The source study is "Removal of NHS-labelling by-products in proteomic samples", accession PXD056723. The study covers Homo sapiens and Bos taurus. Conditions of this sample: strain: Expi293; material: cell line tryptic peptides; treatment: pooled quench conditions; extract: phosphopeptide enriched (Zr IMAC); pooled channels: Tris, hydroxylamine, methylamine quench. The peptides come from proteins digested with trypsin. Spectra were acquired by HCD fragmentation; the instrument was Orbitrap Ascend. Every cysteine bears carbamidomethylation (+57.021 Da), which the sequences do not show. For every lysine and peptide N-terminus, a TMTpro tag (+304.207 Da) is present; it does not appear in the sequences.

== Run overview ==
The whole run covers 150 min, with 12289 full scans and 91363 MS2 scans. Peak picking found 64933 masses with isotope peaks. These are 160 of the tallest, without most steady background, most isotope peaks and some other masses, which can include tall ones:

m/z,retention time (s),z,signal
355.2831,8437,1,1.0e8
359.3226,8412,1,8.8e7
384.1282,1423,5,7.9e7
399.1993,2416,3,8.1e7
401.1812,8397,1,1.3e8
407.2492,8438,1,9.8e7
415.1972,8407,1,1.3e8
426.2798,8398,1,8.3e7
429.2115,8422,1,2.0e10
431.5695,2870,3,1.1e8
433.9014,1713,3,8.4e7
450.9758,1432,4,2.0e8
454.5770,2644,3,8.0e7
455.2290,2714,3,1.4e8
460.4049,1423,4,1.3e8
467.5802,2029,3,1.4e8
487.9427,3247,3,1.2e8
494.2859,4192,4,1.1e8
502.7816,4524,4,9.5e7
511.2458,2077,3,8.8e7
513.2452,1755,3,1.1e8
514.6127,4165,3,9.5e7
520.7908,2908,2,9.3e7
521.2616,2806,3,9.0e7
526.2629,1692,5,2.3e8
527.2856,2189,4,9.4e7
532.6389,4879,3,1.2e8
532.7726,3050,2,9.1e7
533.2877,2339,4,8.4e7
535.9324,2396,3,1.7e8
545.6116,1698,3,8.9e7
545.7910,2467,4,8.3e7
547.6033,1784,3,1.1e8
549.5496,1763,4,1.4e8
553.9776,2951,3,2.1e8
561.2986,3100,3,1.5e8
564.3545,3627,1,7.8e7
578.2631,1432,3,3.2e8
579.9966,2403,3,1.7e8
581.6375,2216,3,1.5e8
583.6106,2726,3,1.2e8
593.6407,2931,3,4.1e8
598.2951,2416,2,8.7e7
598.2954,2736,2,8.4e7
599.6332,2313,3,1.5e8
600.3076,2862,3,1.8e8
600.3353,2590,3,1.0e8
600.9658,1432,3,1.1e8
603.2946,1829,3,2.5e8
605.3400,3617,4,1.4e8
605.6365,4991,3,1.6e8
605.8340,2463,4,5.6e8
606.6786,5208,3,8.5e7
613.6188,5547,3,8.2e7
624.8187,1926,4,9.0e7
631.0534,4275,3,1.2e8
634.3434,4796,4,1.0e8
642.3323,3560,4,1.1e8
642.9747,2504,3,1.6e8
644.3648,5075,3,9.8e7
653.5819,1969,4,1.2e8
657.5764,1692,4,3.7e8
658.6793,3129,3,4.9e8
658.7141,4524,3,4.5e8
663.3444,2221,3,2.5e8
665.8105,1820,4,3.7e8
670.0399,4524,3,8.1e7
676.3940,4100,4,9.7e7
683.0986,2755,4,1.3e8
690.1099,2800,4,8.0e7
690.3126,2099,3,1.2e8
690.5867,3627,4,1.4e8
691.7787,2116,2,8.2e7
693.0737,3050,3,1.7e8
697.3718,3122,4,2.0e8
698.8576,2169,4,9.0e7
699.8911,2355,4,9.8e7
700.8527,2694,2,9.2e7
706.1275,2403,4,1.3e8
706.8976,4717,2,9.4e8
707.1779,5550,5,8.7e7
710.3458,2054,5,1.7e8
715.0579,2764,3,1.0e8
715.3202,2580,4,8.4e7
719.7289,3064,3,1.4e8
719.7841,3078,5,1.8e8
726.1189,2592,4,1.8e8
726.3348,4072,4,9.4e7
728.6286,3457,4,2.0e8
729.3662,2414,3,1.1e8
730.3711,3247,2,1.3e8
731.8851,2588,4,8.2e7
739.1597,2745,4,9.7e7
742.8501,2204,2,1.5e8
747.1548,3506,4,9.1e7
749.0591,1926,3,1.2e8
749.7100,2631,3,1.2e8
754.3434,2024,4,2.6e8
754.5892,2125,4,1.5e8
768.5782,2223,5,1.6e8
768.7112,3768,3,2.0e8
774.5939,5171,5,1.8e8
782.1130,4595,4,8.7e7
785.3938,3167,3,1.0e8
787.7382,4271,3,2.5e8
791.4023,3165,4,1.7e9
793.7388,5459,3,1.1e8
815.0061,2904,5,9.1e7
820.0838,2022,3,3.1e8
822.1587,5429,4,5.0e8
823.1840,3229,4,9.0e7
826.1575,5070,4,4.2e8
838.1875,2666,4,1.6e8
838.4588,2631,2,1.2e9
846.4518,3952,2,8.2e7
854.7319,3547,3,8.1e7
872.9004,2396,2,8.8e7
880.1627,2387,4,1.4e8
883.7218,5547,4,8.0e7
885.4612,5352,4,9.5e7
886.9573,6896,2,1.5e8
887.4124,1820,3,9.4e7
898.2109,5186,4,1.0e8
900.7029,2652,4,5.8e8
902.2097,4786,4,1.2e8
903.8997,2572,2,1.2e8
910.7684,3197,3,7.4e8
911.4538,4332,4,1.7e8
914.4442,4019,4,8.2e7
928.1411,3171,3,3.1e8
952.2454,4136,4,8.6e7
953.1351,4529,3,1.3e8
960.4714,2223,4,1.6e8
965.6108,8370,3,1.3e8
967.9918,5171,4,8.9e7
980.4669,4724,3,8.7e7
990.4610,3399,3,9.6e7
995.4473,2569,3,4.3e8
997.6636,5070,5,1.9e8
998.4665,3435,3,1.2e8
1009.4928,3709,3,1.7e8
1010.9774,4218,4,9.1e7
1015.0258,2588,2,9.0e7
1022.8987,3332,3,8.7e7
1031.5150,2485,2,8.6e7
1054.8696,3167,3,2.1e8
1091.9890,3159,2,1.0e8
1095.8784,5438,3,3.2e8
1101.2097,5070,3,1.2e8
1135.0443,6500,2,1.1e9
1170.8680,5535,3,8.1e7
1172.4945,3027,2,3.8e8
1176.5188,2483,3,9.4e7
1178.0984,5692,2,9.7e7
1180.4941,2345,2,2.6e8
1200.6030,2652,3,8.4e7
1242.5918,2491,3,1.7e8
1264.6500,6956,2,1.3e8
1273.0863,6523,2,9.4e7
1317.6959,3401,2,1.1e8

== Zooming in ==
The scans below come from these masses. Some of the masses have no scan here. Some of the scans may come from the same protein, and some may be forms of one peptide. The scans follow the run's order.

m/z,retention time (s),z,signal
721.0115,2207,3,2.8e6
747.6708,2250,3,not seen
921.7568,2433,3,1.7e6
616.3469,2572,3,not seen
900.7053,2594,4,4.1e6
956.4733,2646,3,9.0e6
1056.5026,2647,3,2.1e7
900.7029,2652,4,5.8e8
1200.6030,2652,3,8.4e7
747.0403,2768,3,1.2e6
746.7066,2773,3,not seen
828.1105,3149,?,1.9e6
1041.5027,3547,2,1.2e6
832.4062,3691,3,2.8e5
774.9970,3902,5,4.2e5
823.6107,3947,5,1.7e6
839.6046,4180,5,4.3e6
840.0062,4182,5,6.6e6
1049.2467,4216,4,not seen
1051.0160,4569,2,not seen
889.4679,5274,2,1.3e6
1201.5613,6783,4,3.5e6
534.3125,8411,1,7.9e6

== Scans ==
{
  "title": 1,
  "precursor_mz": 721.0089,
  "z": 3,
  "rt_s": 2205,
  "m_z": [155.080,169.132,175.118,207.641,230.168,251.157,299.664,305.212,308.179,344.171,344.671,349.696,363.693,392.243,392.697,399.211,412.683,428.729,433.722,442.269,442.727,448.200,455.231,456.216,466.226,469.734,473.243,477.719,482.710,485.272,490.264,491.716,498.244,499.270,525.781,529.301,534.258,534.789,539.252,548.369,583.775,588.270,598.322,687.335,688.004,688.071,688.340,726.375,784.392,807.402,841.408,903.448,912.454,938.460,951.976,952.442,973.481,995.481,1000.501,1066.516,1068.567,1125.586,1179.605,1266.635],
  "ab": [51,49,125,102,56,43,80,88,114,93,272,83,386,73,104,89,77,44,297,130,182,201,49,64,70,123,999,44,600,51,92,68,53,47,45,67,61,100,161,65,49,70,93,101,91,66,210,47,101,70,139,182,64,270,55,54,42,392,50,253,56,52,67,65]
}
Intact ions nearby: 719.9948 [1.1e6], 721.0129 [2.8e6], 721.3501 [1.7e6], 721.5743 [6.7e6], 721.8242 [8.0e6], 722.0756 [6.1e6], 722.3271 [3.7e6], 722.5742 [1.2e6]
Identified fragments:
155.080 internal GP
175.118 y1
299.664 b3-H3PO4 2+
305.212 intact tag
344.171 y6 2+
363.693 b4-H3PO4 2+
392.243 b1
392.697 y7 2+
399.211 b5-H3PO4 2+
412.683 b4 2+
442.727 b6-H3PO4 2+
448.200 b5 2+
455.231 y4-H2O
456.216 y4-NH3
466.226 internal PGPVD
469.734 y9 2+
473.243 y4
482.710 b6-H2O 2+
491.716 b6 2+
498.244 y10 2+
499.270 b7-H3PO4 2+
529.301 b2
534.789 b8-H3PO4 2+
539.252 b7-H2O 2+
583.775 b8 2+
588.270 y5
598.322 b3-H3PO4
687.335 y6
726.375 b4-H3PO4
784.392 y7
841.408 y8
938.460 y9
995.481 y10
1066.516 y11
1068.567 b8-H3PO4
1125.586 b9-H3PO4
1179.605 y12
1266.635 y13
Match: SHS(ph)QASLAGPGPVDPSNR
Probability: 98%
Source protein: Cingulin (CGN, Q9P2M7)

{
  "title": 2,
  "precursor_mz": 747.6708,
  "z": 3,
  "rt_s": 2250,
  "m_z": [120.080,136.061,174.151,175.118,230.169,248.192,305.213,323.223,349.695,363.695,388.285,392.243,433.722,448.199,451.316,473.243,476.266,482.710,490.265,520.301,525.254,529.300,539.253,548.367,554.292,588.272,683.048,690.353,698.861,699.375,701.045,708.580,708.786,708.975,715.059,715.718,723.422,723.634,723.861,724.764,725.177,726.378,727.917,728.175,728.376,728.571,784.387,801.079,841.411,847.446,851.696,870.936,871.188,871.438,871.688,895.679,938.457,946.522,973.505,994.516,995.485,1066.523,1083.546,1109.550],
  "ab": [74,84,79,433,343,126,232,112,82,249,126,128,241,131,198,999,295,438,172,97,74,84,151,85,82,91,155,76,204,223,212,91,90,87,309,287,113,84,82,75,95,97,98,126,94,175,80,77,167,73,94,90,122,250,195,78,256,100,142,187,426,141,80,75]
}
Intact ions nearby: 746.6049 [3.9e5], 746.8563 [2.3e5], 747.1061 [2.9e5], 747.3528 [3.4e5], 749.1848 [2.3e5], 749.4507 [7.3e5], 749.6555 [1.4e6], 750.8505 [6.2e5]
Against scan 1, the neutral mass is about 79.99 Da heavier. Recurring here: that scan's y1, y4, y5, y7, y8, y9, y10 and y11.
Identified fragments:
175.118 y1
305.213 intact tag
363.695 b4-H3PO4 2+
392.243 b1
448.199 b5 2+
473.243 y4
482.710 b6-H3PO4 2+
525.254 y11-NH3 2+
529.300 b2
539.253 b7-H3PO4 2+
588.272 y5
726.378 b4-H3PO4
784.387 y7
841.411 y8
938.457 y9
995.485 y10
1066.523 y11
Match: SHS(ph)QAS(ph)LAGPGPVDPSNR
Probability: 99%
Source protein: Cingulin (CGN, Q9P2M7)

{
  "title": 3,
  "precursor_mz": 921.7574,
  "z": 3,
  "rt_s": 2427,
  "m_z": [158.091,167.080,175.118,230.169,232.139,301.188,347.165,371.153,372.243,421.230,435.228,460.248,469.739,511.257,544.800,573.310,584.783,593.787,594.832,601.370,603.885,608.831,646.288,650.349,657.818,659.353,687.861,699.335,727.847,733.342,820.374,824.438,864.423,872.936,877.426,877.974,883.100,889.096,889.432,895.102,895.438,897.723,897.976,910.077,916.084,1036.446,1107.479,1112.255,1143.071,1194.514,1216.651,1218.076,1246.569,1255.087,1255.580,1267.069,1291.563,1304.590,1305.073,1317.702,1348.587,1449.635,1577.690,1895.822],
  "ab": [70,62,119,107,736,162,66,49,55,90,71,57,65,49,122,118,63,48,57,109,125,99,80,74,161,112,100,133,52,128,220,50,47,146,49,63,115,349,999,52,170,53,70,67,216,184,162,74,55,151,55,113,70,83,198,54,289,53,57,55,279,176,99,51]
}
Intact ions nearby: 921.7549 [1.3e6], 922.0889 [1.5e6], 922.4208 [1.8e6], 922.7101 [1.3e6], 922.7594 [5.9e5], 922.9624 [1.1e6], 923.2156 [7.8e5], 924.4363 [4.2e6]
Identified fragments:
158.091 y1-NH3
175.118 y1
232.139 y2
301.188 b3-H3PO4 2+
347.165 y3
371.153 internal PSAD
435.228 b5 2+
460.248 y4
469.739 b6-H2O 2+
544.800 b8-H3PO4 2+
573.310 b9-H3PO4 2+
584.783 b8-H2O 2+
593.787 b8 2+
601.370 b3-H3PO4
608.831 b10-H3PO4 2+
646.288 y13 2+
657.818 b10 2+
659.353 b11-H3PO4 2+
687.861 b12-H3PO4 2+
699.335 b11-H2O 2+
727.847 b12-H2O 2+
733.342 y7
820.374 y8
872.936 b16-H3PO4 2+
889.096 precursor-H3PO4 3+
889.432 precursor-H3PO4 3+ M+1
916.084 precursor-NH3 3+
1036.446 y10
1107.479 y11
1194.514 y12
1216.651 b10-H3PO4
1291.563 y13
1317.702 b11-H3PO4
1348.587 y14
1449.635 y15
1577.690 y17
Match: RAS(ph)GLSTEGATGPSADTSGSELDGR
Probability: 98%
Source protein: Neuroepithelial cell-transforming gene 1 protein (NET1, Q7Z628)

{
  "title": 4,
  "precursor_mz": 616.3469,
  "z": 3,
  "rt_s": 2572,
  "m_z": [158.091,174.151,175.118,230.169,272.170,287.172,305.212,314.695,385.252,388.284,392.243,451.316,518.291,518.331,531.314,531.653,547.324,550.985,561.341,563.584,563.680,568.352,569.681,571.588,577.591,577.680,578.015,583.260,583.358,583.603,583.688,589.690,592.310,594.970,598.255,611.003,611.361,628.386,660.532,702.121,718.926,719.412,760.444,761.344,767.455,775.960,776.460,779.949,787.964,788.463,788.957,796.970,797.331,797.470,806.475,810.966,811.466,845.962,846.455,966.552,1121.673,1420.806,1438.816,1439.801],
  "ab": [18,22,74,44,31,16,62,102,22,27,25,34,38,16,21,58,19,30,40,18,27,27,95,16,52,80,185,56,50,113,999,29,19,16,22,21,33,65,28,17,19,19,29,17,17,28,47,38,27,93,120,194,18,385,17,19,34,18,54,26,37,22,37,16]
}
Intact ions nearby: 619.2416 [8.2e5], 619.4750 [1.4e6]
Identified fragments:
158.091 y1-NH3
175.118 y1
272.170 y2
305.212 intact tag
314.695 y5 2+
385.252 y3
392.243 b1
561.341 b5-H3PO4 2+
583.688 precursor-H3PO4 3+
611.361 y5-NH3
628.386 y5
787.964 b9-H3PO4 2+
1121.673 b5-H3PO4
Match: SKS(ph)LDSRLPR
Probability: 90%
Lower-ranked matches: S(ph)KSLDSRLPR (10%)
Source protein: Cingulin (CGN, Q9P2M7)

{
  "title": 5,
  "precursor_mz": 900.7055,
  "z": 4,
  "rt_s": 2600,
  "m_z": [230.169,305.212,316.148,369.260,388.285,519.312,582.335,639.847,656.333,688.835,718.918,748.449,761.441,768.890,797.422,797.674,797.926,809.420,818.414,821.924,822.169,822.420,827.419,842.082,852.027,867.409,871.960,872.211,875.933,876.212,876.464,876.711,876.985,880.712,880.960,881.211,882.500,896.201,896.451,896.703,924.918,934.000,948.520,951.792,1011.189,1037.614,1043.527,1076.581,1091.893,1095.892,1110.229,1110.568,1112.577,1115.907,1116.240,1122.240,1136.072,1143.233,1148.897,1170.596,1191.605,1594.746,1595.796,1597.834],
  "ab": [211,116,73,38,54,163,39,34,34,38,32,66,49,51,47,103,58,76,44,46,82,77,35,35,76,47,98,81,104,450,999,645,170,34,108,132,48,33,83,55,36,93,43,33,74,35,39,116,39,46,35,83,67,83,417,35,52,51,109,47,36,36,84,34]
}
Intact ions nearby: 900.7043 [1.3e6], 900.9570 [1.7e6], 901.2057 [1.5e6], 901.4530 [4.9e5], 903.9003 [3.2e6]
Identified fragments:
305.212 intact tag
316.148 y3
369.260 b1 2+
519.312 b5 2+
582.335 b7-H3PO4 2+
639.847 b8-H3PO4 2+
688.835 b8 2+
748.449 y4
768.890 b10-H3PO4 2+
818.414 b11-H3PO4 2+
842.082 b16 3+
867.409 b11 2+
875.933 b12-H3PO4 2+
876.212 precursor-H3PO4 4+
876.464 precursor-H3PO4 4+ M+1
876.711 precursor-H3PO4 4+ M+2
896.201 precursor-H2O 4+
896.451 precursor-NH3 4+
896.703 precursor-NH3 4+ M+1
924.918 b12 2+
934.000 y13 2+
948.520 y6
1037.614 b5
1076.581 y8
1112.577 y16 2+
1191.605 y9
Match: KGAGDGS(ph)DEEVDGKADGAEAKPAE
Probability: 99%
Source protein: Myosin-9 (MYH9, P35579)

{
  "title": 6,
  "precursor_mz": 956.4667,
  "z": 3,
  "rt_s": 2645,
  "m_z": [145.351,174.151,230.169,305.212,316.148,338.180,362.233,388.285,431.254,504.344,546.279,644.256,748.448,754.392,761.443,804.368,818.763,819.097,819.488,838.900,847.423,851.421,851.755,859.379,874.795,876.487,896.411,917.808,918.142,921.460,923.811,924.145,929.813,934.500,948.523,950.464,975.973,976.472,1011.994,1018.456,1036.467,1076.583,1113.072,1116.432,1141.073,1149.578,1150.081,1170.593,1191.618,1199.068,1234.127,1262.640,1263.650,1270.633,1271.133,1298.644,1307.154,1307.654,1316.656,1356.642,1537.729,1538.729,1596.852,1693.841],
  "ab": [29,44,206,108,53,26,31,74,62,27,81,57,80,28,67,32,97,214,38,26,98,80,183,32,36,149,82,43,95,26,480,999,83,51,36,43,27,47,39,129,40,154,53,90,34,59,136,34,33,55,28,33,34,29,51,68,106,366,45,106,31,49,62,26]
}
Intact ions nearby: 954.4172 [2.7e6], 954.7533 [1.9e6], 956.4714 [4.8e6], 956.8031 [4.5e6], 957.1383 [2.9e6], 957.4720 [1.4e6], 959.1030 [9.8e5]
Compared with scan 5, the neutral mass is about 732.41 Da lighter. Shared peaks include that scan's y3, y4, y6, y8 and y9.
Identified fragments:
305.212 intact tag
316.148 y3
362.233 b1
431.254 b2-H3PO4
546.279 b3-H3PO4
644.256 b3
748.448 y4
754.392 b9-H3PO4 2+
804.368 b5-H3PO4
819.488 y5
838.900 b10 2+
847.423 b11-H3PO4 2+
876.487 y12 2+
896.411 b11 2+
923.811 precursor-H3PO4 3+
924.145 precursor-H3PO4 3+ M+1
948.523 y6
950.464 precursor-H2O 3+
975.973 b14-H3PO4 2+
976.472 b14-H3PO4 2+ M+1
1018.456 b7-H3PO4
1076.583 y8
1116.432 b7
1191.618 y9
1262.640 y10
1263.650 y10 M+1
1693.841 b11-H3PO4
Match: GS(ph)DEEVDGKADGAEAKPAE
Probability: 99%
Source protein: Myosin-9 (MYH9, P35579)

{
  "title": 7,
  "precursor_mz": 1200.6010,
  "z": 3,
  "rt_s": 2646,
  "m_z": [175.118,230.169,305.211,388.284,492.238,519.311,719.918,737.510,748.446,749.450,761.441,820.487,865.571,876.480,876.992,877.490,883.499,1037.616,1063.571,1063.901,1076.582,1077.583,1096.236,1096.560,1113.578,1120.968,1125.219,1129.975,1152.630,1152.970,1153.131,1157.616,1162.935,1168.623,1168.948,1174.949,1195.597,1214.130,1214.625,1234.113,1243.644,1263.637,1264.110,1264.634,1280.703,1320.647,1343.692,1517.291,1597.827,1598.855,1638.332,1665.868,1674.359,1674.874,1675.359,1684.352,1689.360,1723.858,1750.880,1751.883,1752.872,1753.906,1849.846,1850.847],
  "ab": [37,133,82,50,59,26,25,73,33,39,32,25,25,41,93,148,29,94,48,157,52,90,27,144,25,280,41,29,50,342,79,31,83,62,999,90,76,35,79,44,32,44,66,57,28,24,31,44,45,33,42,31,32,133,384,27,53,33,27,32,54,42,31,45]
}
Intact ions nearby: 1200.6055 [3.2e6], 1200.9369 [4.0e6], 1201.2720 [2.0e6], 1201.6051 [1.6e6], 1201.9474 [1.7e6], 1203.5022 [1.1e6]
Same neutral mass as scan 5, at another charge. The peaks in common include that scan's b5, b5 2+, y4 and y8.
Identified fragments:
305.211 intact tag
519.311 b5 2+
737.510 b1
748.446 y4
865.571 b3
876.480 y12 2+
1037.616 b5
1076.582 y8
Match: KGAGDGS(ph)DEEVDGKADGAEAKPAE
Probability: 90%
Source protein: Myosin-9 (MYH9, P35579)

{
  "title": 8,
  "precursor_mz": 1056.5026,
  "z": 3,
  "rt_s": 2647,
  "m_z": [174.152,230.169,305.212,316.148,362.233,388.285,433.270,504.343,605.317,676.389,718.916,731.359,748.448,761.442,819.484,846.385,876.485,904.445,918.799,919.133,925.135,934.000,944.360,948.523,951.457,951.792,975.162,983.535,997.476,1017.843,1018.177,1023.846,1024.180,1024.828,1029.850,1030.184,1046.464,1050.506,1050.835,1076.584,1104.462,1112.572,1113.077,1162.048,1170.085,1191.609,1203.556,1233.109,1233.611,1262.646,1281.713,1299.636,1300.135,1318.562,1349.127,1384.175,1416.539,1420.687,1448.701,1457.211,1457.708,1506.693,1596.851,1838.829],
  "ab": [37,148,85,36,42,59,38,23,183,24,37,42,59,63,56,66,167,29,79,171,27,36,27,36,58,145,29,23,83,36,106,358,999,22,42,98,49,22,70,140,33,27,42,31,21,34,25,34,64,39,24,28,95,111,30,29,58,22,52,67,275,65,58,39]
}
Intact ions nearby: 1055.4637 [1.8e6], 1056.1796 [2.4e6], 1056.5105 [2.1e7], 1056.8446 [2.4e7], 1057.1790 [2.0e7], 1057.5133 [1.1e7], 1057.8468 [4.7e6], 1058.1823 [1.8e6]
Relative to scan 6, this peptide measures about 300.11 Da heavier. Recurring here: that scan's y3, y4, y5, y6, y8, y9, y10 and y12 2+. Moved by the same mass, divided by the ion's charge: scan 6's b3 to 944.360 (b7 here), b7 to 1416.539 (b11 here), b11 2+ to 1046.464 (b15 2+ here).
Identified fragments:
305.212 intact tag
316.148 y3
362.233 b1
433.270 b2
605.317 b4
676.389 internal DGKA
731.359 b6-H3PO4
748.448 y4
819.484 y5
846.385 b7-H3PO4
876.485 y12 2+
904.445 b13-H3PO4 2+
934.000 y13 2+
944.360 b7
948.523 y6
983.535 y14 2+
997.476 b15-H3PO4 2+
1023.846 precursor-H3PO4 3+
1024.180 precursor-H3PO4 3+ M+1
1046.464 b15 2+
1050.506 precursor-H2O 3+
1050.835 precursor-NH3 3+
1076.584 y8
1104.462 b9-H3PO4
1112.572 y16 2+
1113.077 y16 2+ M+1
1170.085 y17 2+
1191.609 y9
1233.109 y19-H3PO4 2+
1233.611 y19-H3PO4 2+ M+1
1262.646 y10
1318.562 b11-H3PO4
1416.539 b11
Match: GAGDGS(ph)DEEVDGKADGAEAKPAE
Probability: 99%
Source protein: Myosin-9 (MYH9, P35579)

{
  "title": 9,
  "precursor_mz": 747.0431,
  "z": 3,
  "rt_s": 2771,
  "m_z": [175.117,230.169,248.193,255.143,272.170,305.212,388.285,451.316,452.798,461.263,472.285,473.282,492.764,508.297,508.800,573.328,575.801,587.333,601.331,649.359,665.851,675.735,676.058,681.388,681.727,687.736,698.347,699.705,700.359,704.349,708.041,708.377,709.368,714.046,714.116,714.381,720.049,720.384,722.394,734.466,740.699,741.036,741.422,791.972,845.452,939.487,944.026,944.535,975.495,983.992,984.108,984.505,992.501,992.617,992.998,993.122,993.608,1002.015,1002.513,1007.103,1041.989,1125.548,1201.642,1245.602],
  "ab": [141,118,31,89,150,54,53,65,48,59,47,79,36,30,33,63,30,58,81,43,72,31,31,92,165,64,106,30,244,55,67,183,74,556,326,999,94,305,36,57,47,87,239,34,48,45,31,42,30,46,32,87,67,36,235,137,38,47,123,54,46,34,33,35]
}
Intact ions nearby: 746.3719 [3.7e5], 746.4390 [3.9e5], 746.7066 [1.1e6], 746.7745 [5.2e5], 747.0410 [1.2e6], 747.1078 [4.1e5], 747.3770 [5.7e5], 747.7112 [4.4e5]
Identified fragments:
175.117 y1
255.143 y2-NH3
272.170 y2
305.212 intact tag
472.285 y4
508.297 b9 2+
508.800 b9 2+ M+1
573.328 y5
601.331 b11 2+
665.851 b12 2+
700.359 b13-H3PO4 2+
714.046 precursor-H3PO4 3+
714.381 precursor-H3PO4 3+ M+1
740.699 precursor-H2O 3+
741.036 precursor-NH3 3+
741.422 y7
939.487 y9-H3PO4
1125.548 y11-H3PO4
1201.642 b11
Match: RGLGAGAGAGEES(ph)PATSLPR picked at isotope +1
Probability: 90%
Source protein: Membrane-associated progesterone receptor component 2 (PGRMC2, O15173)

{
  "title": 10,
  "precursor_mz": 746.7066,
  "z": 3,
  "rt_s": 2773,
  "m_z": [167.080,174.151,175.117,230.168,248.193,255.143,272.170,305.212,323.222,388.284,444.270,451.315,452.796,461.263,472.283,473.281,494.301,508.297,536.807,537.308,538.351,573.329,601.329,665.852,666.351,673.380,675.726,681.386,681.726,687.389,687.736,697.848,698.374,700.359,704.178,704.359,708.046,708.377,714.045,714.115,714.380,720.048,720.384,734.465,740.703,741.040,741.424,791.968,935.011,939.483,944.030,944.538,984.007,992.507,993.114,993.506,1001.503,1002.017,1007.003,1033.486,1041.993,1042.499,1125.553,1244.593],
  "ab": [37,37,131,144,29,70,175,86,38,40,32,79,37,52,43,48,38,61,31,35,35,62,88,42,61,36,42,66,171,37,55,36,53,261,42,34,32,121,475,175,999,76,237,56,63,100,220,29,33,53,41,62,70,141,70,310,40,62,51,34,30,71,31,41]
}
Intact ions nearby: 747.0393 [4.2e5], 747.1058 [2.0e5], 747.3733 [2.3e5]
Identified fragments:
175.117 y1
255.143 y2-NH3
272.170 y2
305.212 intact tag
444.270 b7 2+
472.283 y4
508.297 b9 2+
536.807 b10 2+
537.308 b10 2+ M+1
573.329 y5
601.329 b11 2+
665.852 b12 2+
666.351 b12 2+ M+1
700.359 b13-H3PO4 2+
714.045 precursor-H3PO4 3+
714.380 precursor-H3PO4 3+ M+1
740.703 precursor-H2O 3+
741.040 precursor-H2O 3+ M+1
741.424 y7
939.483 y9-H3PO4
1125.553 y11-H3PO4
Match: RGLGAGAGAGEES(ph)PATSLPR
Probability: 99%
Source protein: Membrane-associated progesterone receptor component 2 (PGRMC2, O15173)

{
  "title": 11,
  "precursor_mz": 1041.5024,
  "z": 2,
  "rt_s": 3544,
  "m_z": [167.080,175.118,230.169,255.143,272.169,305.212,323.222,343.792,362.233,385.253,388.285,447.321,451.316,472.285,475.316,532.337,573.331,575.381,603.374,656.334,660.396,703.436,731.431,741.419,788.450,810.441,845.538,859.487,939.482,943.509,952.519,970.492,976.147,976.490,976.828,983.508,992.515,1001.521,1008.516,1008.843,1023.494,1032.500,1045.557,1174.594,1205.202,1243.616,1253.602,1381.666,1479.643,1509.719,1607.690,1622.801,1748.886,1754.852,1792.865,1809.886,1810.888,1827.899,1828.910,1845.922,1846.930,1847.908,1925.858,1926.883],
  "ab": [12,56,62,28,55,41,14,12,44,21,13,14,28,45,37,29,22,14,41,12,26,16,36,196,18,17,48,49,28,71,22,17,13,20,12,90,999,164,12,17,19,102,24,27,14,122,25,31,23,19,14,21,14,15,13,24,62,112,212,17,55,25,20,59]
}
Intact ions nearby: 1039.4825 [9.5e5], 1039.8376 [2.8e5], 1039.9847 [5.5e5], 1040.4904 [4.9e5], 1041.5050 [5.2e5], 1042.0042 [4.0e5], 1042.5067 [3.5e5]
Against scan 10, this peptide measures about 156.11 Da lighter. Recurring here: scan 10's y1, y2, y4, y5 and y7.
Identified fragments:
175.118 y1
255.143 y2-NH3
272.169 y2
305.212 intact tag
362.233 b1
385.253 y3
447.321 a2
472.285 y4
475.316 b2
532.337 b3
573.331 y5
575.381 a4
603.374 b4
660.396 b5
703.436 a6
731.431 b6
741.419 y7
788.450 b7
810.441 y8-H3PO4
859.487 b8
939.482 y9-H3PO4
992.515 precursor-H3PO4 2+
1032.500 precursor-H2O 2+
1045.557 b10
1174.594 b11
1243.616 b12-H3PO4
1253.602 y13-H3PO4
1381.666 y15-H3PO4
1479.643 y15
1509.719 y17-H3PO4
1607.690 y17
1622.801 y18-H3PO4
Match: GLGAGAGAGEES(ph)PATSLPR
Probability: 99%
Source protein: Membrane-associated progesterone receptor component 2 (PGRMC2, O15173)

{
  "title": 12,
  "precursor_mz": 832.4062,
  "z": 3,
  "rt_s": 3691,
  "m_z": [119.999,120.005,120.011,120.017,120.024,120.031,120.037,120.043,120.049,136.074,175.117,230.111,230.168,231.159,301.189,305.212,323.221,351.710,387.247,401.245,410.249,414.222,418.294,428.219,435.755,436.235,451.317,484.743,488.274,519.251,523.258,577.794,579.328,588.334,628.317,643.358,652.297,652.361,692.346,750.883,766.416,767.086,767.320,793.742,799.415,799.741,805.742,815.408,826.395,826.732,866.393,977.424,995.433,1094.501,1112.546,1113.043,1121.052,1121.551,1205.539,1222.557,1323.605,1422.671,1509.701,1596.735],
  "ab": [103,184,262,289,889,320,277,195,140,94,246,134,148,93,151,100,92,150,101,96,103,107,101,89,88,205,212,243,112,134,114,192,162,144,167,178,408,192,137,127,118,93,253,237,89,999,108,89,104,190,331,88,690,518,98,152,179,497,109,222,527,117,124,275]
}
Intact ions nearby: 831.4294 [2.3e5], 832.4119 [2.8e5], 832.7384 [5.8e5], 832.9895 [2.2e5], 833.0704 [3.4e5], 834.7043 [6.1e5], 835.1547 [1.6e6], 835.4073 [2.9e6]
Identified fragments:
136.074 imm. Y
175.117 y1
230.111 internal TQ
231.159 b1 2+
301.189 b3-H3PO4 2+
305.212 intact tag
351.710 b4-H3PO4 2+
401.245 b5-H3PO4 2+
484.743 b6-H2O 2+
488.274 b7-H3PO4 2+
523.258 y4
577.794 b8-H2O 2+
588.334 b9-H3PO4 2+
628.317 b9-H2O 2+
652.297 y5
652.361 b10-H3PO4 2+
692.346 b10-H2O 2+
750.883 b11 2+
766.416 b12-H3PO4 2+
767.320 y6
799.741 precursor-H3PO4 3+
815.408 b12 2+
826.395 precursor-H2O 3+
826.732 precursor-NH3 3+
866.393 y7
977.424 y8-H2O
995.433 y8
1094.501 y9
1205.539 y10-NH3
1222.557 y10
1323.605 y11
1422.671 y12
1509.701 y13
1596.735 y14
Match: RAS(ph)TVSSVTQVEVDENAYR
Probability: 95%
Source protein: Neuroepithelial cell-transforming gene 1 protein (NET1, Q7Z628)

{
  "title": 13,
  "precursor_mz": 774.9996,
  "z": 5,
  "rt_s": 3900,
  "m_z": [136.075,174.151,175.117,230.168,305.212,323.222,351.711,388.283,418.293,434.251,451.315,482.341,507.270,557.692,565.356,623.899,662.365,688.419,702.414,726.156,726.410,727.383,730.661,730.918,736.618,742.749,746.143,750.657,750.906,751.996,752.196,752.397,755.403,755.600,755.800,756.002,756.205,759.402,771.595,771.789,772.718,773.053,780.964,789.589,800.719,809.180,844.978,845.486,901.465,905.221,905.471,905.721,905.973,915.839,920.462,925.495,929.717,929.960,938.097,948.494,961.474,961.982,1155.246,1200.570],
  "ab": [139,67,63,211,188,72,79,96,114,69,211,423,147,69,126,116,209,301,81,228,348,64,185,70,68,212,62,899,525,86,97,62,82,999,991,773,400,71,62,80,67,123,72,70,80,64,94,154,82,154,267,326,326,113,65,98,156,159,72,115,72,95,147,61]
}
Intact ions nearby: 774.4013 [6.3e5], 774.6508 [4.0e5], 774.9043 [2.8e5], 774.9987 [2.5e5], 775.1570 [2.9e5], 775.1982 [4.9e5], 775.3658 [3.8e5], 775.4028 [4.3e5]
Identified fragments:
136.075 imm. Y
305.212 intact tag
351.711 y3 2+
418.293 b1
451.315 y1
482.341 b3 2+
565.356 y2
623.899 b6 2+
688.419 b7 2+
702.414 y3
755.403 precursor-H3PO4 5+
771.595 precursor-NH3 5+
771.789 precursor-NH3 5+ M+1
844.978 b10 2+
845.486 b10 2+ M+1
961.474 y11-H2O 2+
961.982 y11-NH3 2+
Match: LLKPGEEPSEY(ph)TDEEDTKDHNK
Probability: 55%
Lower-ranked matches: LLKPGEEPSEYT(ph)DEEDTKDHNK (15%); LLKPGEEPSEYTDEEDT(ph)KDHNK (10%)
Source protein: Membrane-associated progesterone receptor component 2 (PGRMC2, O15173)

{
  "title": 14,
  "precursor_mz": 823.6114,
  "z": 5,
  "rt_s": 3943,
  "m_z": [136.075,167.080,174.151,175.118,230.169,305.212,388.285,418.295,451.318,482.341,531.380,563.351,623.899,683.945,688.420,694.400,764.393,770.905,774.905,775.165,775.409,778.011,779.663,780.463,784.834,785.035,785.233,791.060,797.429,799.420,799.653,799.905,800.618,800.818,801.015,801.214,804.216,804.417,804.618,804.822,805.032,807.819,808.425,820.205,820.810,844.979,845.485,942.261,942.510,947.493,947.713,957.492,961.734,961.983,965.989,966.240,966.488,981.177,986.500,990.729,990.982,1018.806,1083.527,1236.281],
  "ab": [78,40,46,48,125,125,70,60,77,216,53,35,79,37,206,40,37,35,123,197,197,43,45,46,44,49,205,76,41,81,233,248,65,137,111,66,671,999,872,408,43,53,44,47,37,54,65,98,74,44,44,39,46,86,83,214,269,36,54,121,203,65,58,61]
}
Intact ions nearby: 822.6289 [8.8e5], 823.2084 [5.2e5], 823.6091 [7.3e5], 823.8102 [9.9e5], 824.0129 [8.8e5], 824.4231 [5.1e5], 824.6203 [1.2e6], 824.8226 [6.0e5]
Identified fragments:
136.075 imm. Y
305.212 intact tag
418.295 b1
482.341 b3 2+
531.380 b2
623.899 b6 2+
688.420 b7 2+
694.400 y3
780.463 b9 2+
820.205 precursor-NH3 5+
844.979 b10 2+
845.485 b10 2+ M+1
957.492 b11-H2O 2+
966.488 b11 2+
1083.527 y13-NH3 2+
Match: LLKPGEEPSEY(ph)TDEEDTKDHNKQD
Probability: 80%
Lower-ranked matches: LLKPGEEPSEYT(ph)DEEDTKDHNKQD (5%)
Source protein: Membrane-associated progesterone receptor component 2 (PGRMC2, O15173)

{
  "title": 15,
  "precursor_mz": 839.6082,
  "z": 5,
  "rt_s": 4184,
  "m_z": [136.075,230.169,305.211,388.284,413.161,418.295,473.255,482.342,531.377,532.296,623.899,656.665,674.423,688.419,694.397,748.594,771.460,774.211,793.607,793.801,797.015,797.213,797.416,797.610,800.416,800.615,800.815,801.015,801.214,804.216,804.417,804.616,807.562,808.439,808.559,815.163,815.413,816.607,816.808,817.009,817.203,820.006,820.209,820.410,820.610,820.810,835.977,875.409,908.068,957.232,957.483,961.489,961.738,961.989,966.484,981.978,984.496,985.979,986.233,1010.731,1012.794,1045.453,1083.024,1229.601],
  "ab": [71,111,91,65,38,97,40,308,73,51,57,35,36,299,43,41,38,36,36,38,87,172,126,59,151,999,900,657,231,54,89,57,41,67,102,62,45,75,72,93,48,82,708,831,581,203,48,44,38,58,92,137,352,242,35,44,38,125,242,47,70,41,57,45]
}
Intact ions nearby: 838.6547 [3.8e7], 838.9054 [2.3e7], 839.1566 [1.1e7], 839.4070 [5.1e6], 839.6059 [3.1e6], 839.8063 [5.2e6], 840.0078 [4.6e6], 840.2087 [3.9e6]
Identified fragments:
136.075 imm. Y
305.211 intact tag
418.295 b1
473.255 y5 2+
482.342 b3 2+
531.377 b2
623.899 b6 2+
688.419 b7 2+
694.397 y3
771.460 b9-H3PO4 2+
808.439 y4
820.006 precursor-H3PO4 5+
835.977 b10-H3PO4 2+
957.483 b11-H2O 2+
966.484 b11 2+
1083.024 y13-H3PO4 2+
Match: LLKPGEEPS(ph)EYTDEEDT(ph)KDHNKQD
Probability: 45%
Lower-ranked matches: LLKPGEEPS(ph)EYT(ph)DEEDTKDHNKQD (30%); LLKPGEEPS(ph)EY(ph)TDEEDTKDHNKQD (10%)
Source protein: Membrane-associated progesterone receptor component 2 (PGRMC2, O15173)

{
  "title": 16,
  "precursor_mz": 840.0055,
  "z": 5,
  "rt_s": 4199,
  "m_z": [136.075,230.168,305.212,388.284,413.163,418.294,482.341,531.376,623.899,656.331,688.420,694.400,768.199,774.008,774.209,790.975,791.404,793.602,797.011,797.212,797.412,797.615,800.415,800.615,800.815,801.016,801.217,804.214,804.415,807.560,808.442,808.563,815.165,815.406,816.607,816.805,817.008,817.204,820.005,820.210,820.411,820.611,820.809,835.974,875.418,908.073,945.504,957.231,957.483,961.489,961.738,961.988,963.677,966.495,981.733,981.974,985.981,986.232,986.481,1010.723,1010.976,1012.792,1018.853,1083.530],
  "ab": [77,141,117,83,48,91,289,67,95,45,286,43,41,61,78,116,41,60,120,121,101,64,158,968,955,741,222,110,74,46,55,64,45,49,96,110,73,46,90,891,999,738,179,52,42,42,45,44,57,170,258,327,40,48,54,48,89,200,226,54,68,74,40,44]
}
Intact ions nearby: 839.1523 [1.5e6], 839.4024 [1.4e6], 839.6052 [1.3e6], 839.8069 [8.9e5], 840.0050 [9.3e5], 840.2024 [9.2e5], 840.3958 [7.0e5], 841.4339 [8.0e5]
Identified fragments:
136.075 imm. Y
305.212 intact tag
418.294 b1
482.341 b3 2+
531.376 b2
623.899 b6 2+
688.420 b7 2+
694.400 y3
808.442 y4
820.005 precursor-H3PO4 5+
820.210 precursor-H3PO4 5+ M+1
820.411 precursor-H3PO4 5+ M+2
820.611 precursor-H3PO4 5+ M+3
835.974 b10-H3PO4 2+
945.504 y5
957.483 b11-H2O 2+
963.677 b3
966.495 b11 2+
Match: LLKPGEEPS(ph)EYTDEEDT(ph)KDHNKQD picked at isotope +2
Probability: 35%
Lower-ranked matches: LLKPGEEPS(ph)EY(ph)TDEEDTKDHNKQD picked at isotope +2 (20%); LLKPGEEPS(ph)EYT(ph)DEEDTKDHNKQD picked at isotope +2 (15%); LLKPGEEPSEY(ph)TDEEDT(ph)KDHNKQD picked at isotope +2 (5%)
Source protein: Membrane-associated progesterone receptor component 2 (PGRMC2, O15173), if the peptide is right

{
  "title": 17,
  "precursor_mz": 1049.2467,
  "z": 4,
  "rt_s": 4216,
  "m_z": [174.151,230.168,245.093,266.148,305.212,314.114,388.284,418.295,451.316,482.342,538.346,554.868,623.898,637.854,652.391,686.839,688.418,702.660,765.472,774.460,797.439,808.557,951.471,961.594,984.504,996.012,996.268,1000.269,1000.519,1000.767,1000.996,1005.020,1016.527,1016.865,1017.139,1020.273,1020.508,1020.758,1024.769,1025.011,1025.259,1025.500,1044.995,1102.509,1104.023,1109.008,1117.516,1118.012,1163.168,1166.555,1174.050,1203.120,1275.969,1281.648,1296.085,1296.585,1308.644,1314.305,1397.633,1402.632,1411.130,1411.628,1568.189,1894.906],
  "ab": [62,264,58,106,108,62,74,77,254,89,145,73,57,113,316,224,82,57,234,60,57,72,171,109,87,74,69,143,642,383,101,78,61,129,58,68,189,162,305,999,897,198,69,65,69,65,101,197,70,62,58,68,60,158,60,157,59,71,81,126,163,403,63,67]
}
Identified fragments:
305.212 intact tag
418.295 b1
482.342 b3 2+
623.898 b6 2+
688.418 b7 2+
797.439 y8 2+
1024.769 precursor-H3PO4 4+
1025.011 precursor-H3PO4 4+ M+1
1025.259 precursor-H3PO4 4+ M+2
1044.995 precursor-NH3 4+
Match: LLKPGEEPS(ph)EY(ph)TDEEDTKDHNKQD
Probability: 25%
Lower-ranked matches: LLKPGEEPS(ph)EYT(ph)DEEDTKDHNKQD (25%); LLKPGEEPSEY(ph)T(ph)DEEDTKDHNKQD (10%)
Source protein: Membrane-associated progesterone receptor component 2 (PGRMC2, O15173), if the peptide is right

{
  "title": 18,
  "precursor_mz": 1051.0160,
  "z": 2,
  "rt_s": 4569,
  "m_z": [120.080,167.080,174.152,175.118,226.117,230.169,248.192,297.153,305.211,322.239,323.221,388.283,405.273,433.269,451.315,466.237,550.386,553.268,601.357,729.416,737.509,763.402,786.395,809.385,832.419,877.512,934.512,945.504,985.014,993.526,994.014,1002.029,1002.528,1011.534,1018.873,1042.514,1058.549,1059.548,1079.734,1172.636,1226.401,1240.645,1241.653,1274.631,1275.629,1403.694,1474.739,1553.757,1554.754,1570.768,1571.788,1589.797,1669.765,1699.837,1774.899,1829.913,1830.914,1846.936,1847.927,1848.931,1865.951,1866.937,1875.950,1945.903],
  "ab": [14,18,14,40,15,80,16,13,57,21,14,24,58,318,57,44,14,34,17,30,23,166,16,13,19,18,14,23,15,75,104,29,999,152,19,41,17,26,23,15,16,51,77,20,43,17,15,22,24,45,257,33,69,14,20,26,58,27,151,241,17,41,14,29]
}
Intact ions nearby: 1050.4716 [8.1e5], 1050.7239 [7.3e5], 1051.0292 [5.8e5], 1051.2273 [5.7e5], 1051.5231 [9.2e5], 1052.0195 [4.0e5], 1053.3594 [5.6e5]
Identified fragments:
120.080 imm. F
175.118 y1
297.153 internal PAQ
305.211 intact tag
405.273 a1
433.269 b1
466.237 y4
553.268 y5
601.357 b3
729.416 b4
763.402 y7
832.419 y8-H3PO4
945.504 y9-H3PO4
1002.029 precursor-H3PO4 2+
1058.549 b7
1059.548 y10-H3PO4
1240.645 b9-H3PO4
1241.653 b9-H3PO4 M+1
1274.631 y12-H3PO4
Match: QPAQSQNLS(ph)PLSGFSR
Probability: 99%
Source protein: Cingulin (CGN, Q9P2M7)

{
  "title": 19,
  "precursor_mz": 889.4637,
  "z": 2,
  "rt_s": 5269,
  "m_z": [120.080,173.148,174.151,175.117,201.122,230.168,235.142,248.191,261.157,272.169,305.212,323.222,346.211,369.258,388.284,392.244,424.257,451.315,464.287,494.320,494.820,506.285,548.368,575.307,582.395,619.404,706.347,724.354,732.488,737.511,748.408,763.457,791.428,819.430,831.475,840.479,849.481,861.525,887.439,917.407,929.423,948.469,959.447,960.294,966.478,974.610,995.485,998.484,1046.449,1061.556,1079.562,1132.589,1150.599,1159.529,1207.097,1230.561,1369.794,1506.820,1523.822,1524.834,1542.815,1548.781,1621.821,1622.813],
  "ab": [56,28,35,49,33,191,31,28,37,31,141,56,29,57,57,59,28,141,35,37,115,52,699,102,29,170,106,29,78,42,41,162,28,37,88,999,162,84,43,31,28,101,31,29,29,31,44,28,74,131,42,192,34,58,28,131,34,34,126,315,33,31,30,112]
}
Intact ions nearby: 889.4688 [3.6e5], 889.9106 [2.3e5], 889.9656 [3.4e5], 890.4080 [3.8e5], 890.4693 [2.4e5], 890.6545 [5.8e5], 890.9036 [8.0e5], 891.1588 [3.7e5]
Identified fragments:
305.212 intact tag
392.244 b1
451.315 y1
506.285 b2
548.368 y2
575.307 b3-H3PO4
619.404 y3
706.347 b4-H3PO4
732.488 y4
819.430 b5-H3PO4
840.479 precursor-H3PO4 2+
861.525 y5
917.407 b5
948.469 b6-H3PO4
974.610 y6
1046.449 b6
1061.556 b7-H3PO4
1132.589 b8-H3PO4
1159.529 b7
1230.561 b8
Match: SNS(ph)MLELAPK
Probability: 99%
Source protein: Cingulin (CGN, Q9P2M7)

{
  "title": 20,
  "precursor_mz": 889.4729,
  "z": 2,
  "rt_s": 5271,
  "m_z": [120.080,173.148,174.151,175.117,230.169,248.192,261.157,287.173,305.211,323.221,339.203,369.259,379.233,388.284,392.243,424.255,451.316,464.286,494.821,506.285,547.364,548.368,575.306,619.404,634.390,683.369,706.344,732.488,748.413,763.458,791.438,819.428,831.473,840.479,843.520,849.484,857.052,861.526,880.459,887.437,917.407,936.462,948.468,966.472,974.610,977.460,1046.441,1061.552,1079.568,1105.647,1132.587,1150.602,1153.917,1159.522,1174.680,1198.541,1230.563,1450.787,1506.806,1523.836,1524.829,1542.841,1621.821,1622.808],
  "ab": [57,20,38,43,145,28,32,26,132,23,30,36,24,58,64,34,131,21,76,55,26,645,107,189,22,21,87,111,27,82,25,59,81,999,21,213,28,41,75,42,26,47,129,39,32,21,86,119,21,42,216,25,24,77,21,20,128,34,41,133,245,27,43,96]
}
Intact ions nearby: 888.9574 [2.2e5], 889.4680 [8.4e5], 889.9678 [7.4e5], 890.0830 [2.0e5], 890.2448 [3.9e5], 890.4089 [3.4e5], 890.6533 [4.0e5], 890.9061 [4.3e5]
Same precursor as scan 19 and at about the same time. The peaks in common include scan 19's b7, b8, y1, y2, y3, y4, y5 and y6.
Identified fragments:
305.211 intact tag
392.243 b1
451.316 y1
506.285 b2
548.368 y2
575.306 b3-H3PO4
619.404 y3
706.344 b4-H3PO4
732.488 y4
819.428 b5-H3PO4
840.479 precursor-H3PO4 2+
843.520 y5-H2O
861.526 y5
880.459 precursor-H2O 2+
917.407 b5
948.468 b6-H3PO4
974.610 y6
1046.441 b6
1061.552 b7-H3PO4
1105.647 y7
1132.587 b8-H3PO4
1159.522 b7
1174.680 y8-H3PO4
1230.563 b8
Match: SNS(ph)MLELAPK
Probability: 99%
Source protein: Cingulin (CGN, Q9P2M7)

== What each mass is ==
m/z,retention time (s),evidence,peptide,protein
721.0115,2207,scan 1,SHS(ph)QASLAGPGPVDPSNR,CGN
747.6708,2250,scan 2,SHS(ph)QAS(ph)LAGPGPVDPSNR,CGN
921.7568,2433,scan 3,RAS(ph)GLSTEGATGPSADTSGSELDGR,NET1
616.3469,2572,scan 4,SKS(ph)LDSRLPR (site uncertain),CGN
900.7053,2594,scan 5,KGAGDGS(ph)DEEVDGKADGAEAKPAE,MYH9
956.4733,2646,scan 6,GS(ph)DEEVDGKADGAEAKPAE,MYH9
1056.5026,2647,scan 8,GAGDGS(ph)DEEVDGKADGAEAKPAE,MYH9
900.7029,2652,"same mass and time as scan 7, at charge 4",KGAGDGS(ph)DEEVDGKADGAEAKPAE,MYH9
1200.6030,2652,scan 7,KGAGDGS(ph)DEEVDGKADGAEAKPAE,MYH9
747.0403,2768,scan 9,RGLGAGAGAGEES(ph)PATSLPR picked at isotope +1,PGRMC2
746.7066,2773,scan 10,RGLGAGAGAGEES(ph)PATSLPR,PGRMC2
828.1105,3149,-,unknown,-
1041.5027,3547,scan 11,GLGAGAGAGEES(ph)PATSLPR,PGRMC2
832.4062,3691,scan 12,RAS(ph)TVSSVTQVEVDENAYR,NET1
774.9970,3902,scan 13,LLKPGEEPSEY(ph)TDEEDTKDHNK (site uncertain),PGRMC2
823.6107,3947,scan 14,LLKPGEEPSEY(ph)TDEEDTKDHNKQD (site uncertain),PGRMC2
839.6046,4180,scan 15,LLKPGEEPS(ph)EYTDEEDT(ph)KDHNKQD (site uncertain),PGRMC2
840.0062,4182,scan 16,LLKPGEEPS(ph)EYTDEEDT(ph)KDHNKQD picked at isotope +2 (only a guess),"PGRMC2, if the peptide is right"
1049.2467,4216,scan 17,LLKPGEEPS(ph)EY(ph)TDEEDTKDHNKQD (only a guess),"PGRMC2, if the peptide is right"
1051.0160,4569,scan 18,QPAQSQNLS(ph)PLSGFSR,CGN
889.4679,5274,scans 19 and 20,SNS(ph)MLELAPK,CGN
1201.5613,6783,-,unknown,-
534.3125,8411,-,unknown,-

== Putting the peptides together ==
- Scans 1, 2, 4, 18, 19 and 20: 4 peptides of Cingulin (CGN, Q9P2M7). These scans cover residues 135-162, 212-221 and 250-265 of its 1203 residues.
- Scans 3 and 12: 2 peptides of Neuroepithelial cell-transforming gene 1 protein (NET1, Q7Z628). These scans cover residues 19-43 and 537-555 of its 596 residues.
- Scans 5, 6, 7 and 8: 3 peptides of Myosin-9 (MYH9, P35579). These scans cover residues 1937-1960 of its 1960 residues.
- Scans 9, 10, 11, 13, 14 and 15: 4 peptides of Membrane-associated progesterone receptor component 2 (PGRMC2, O15173). These scans cover residues 78-97 and 200-223 of its 223 residues. Scans 16 and 17 may belong here too.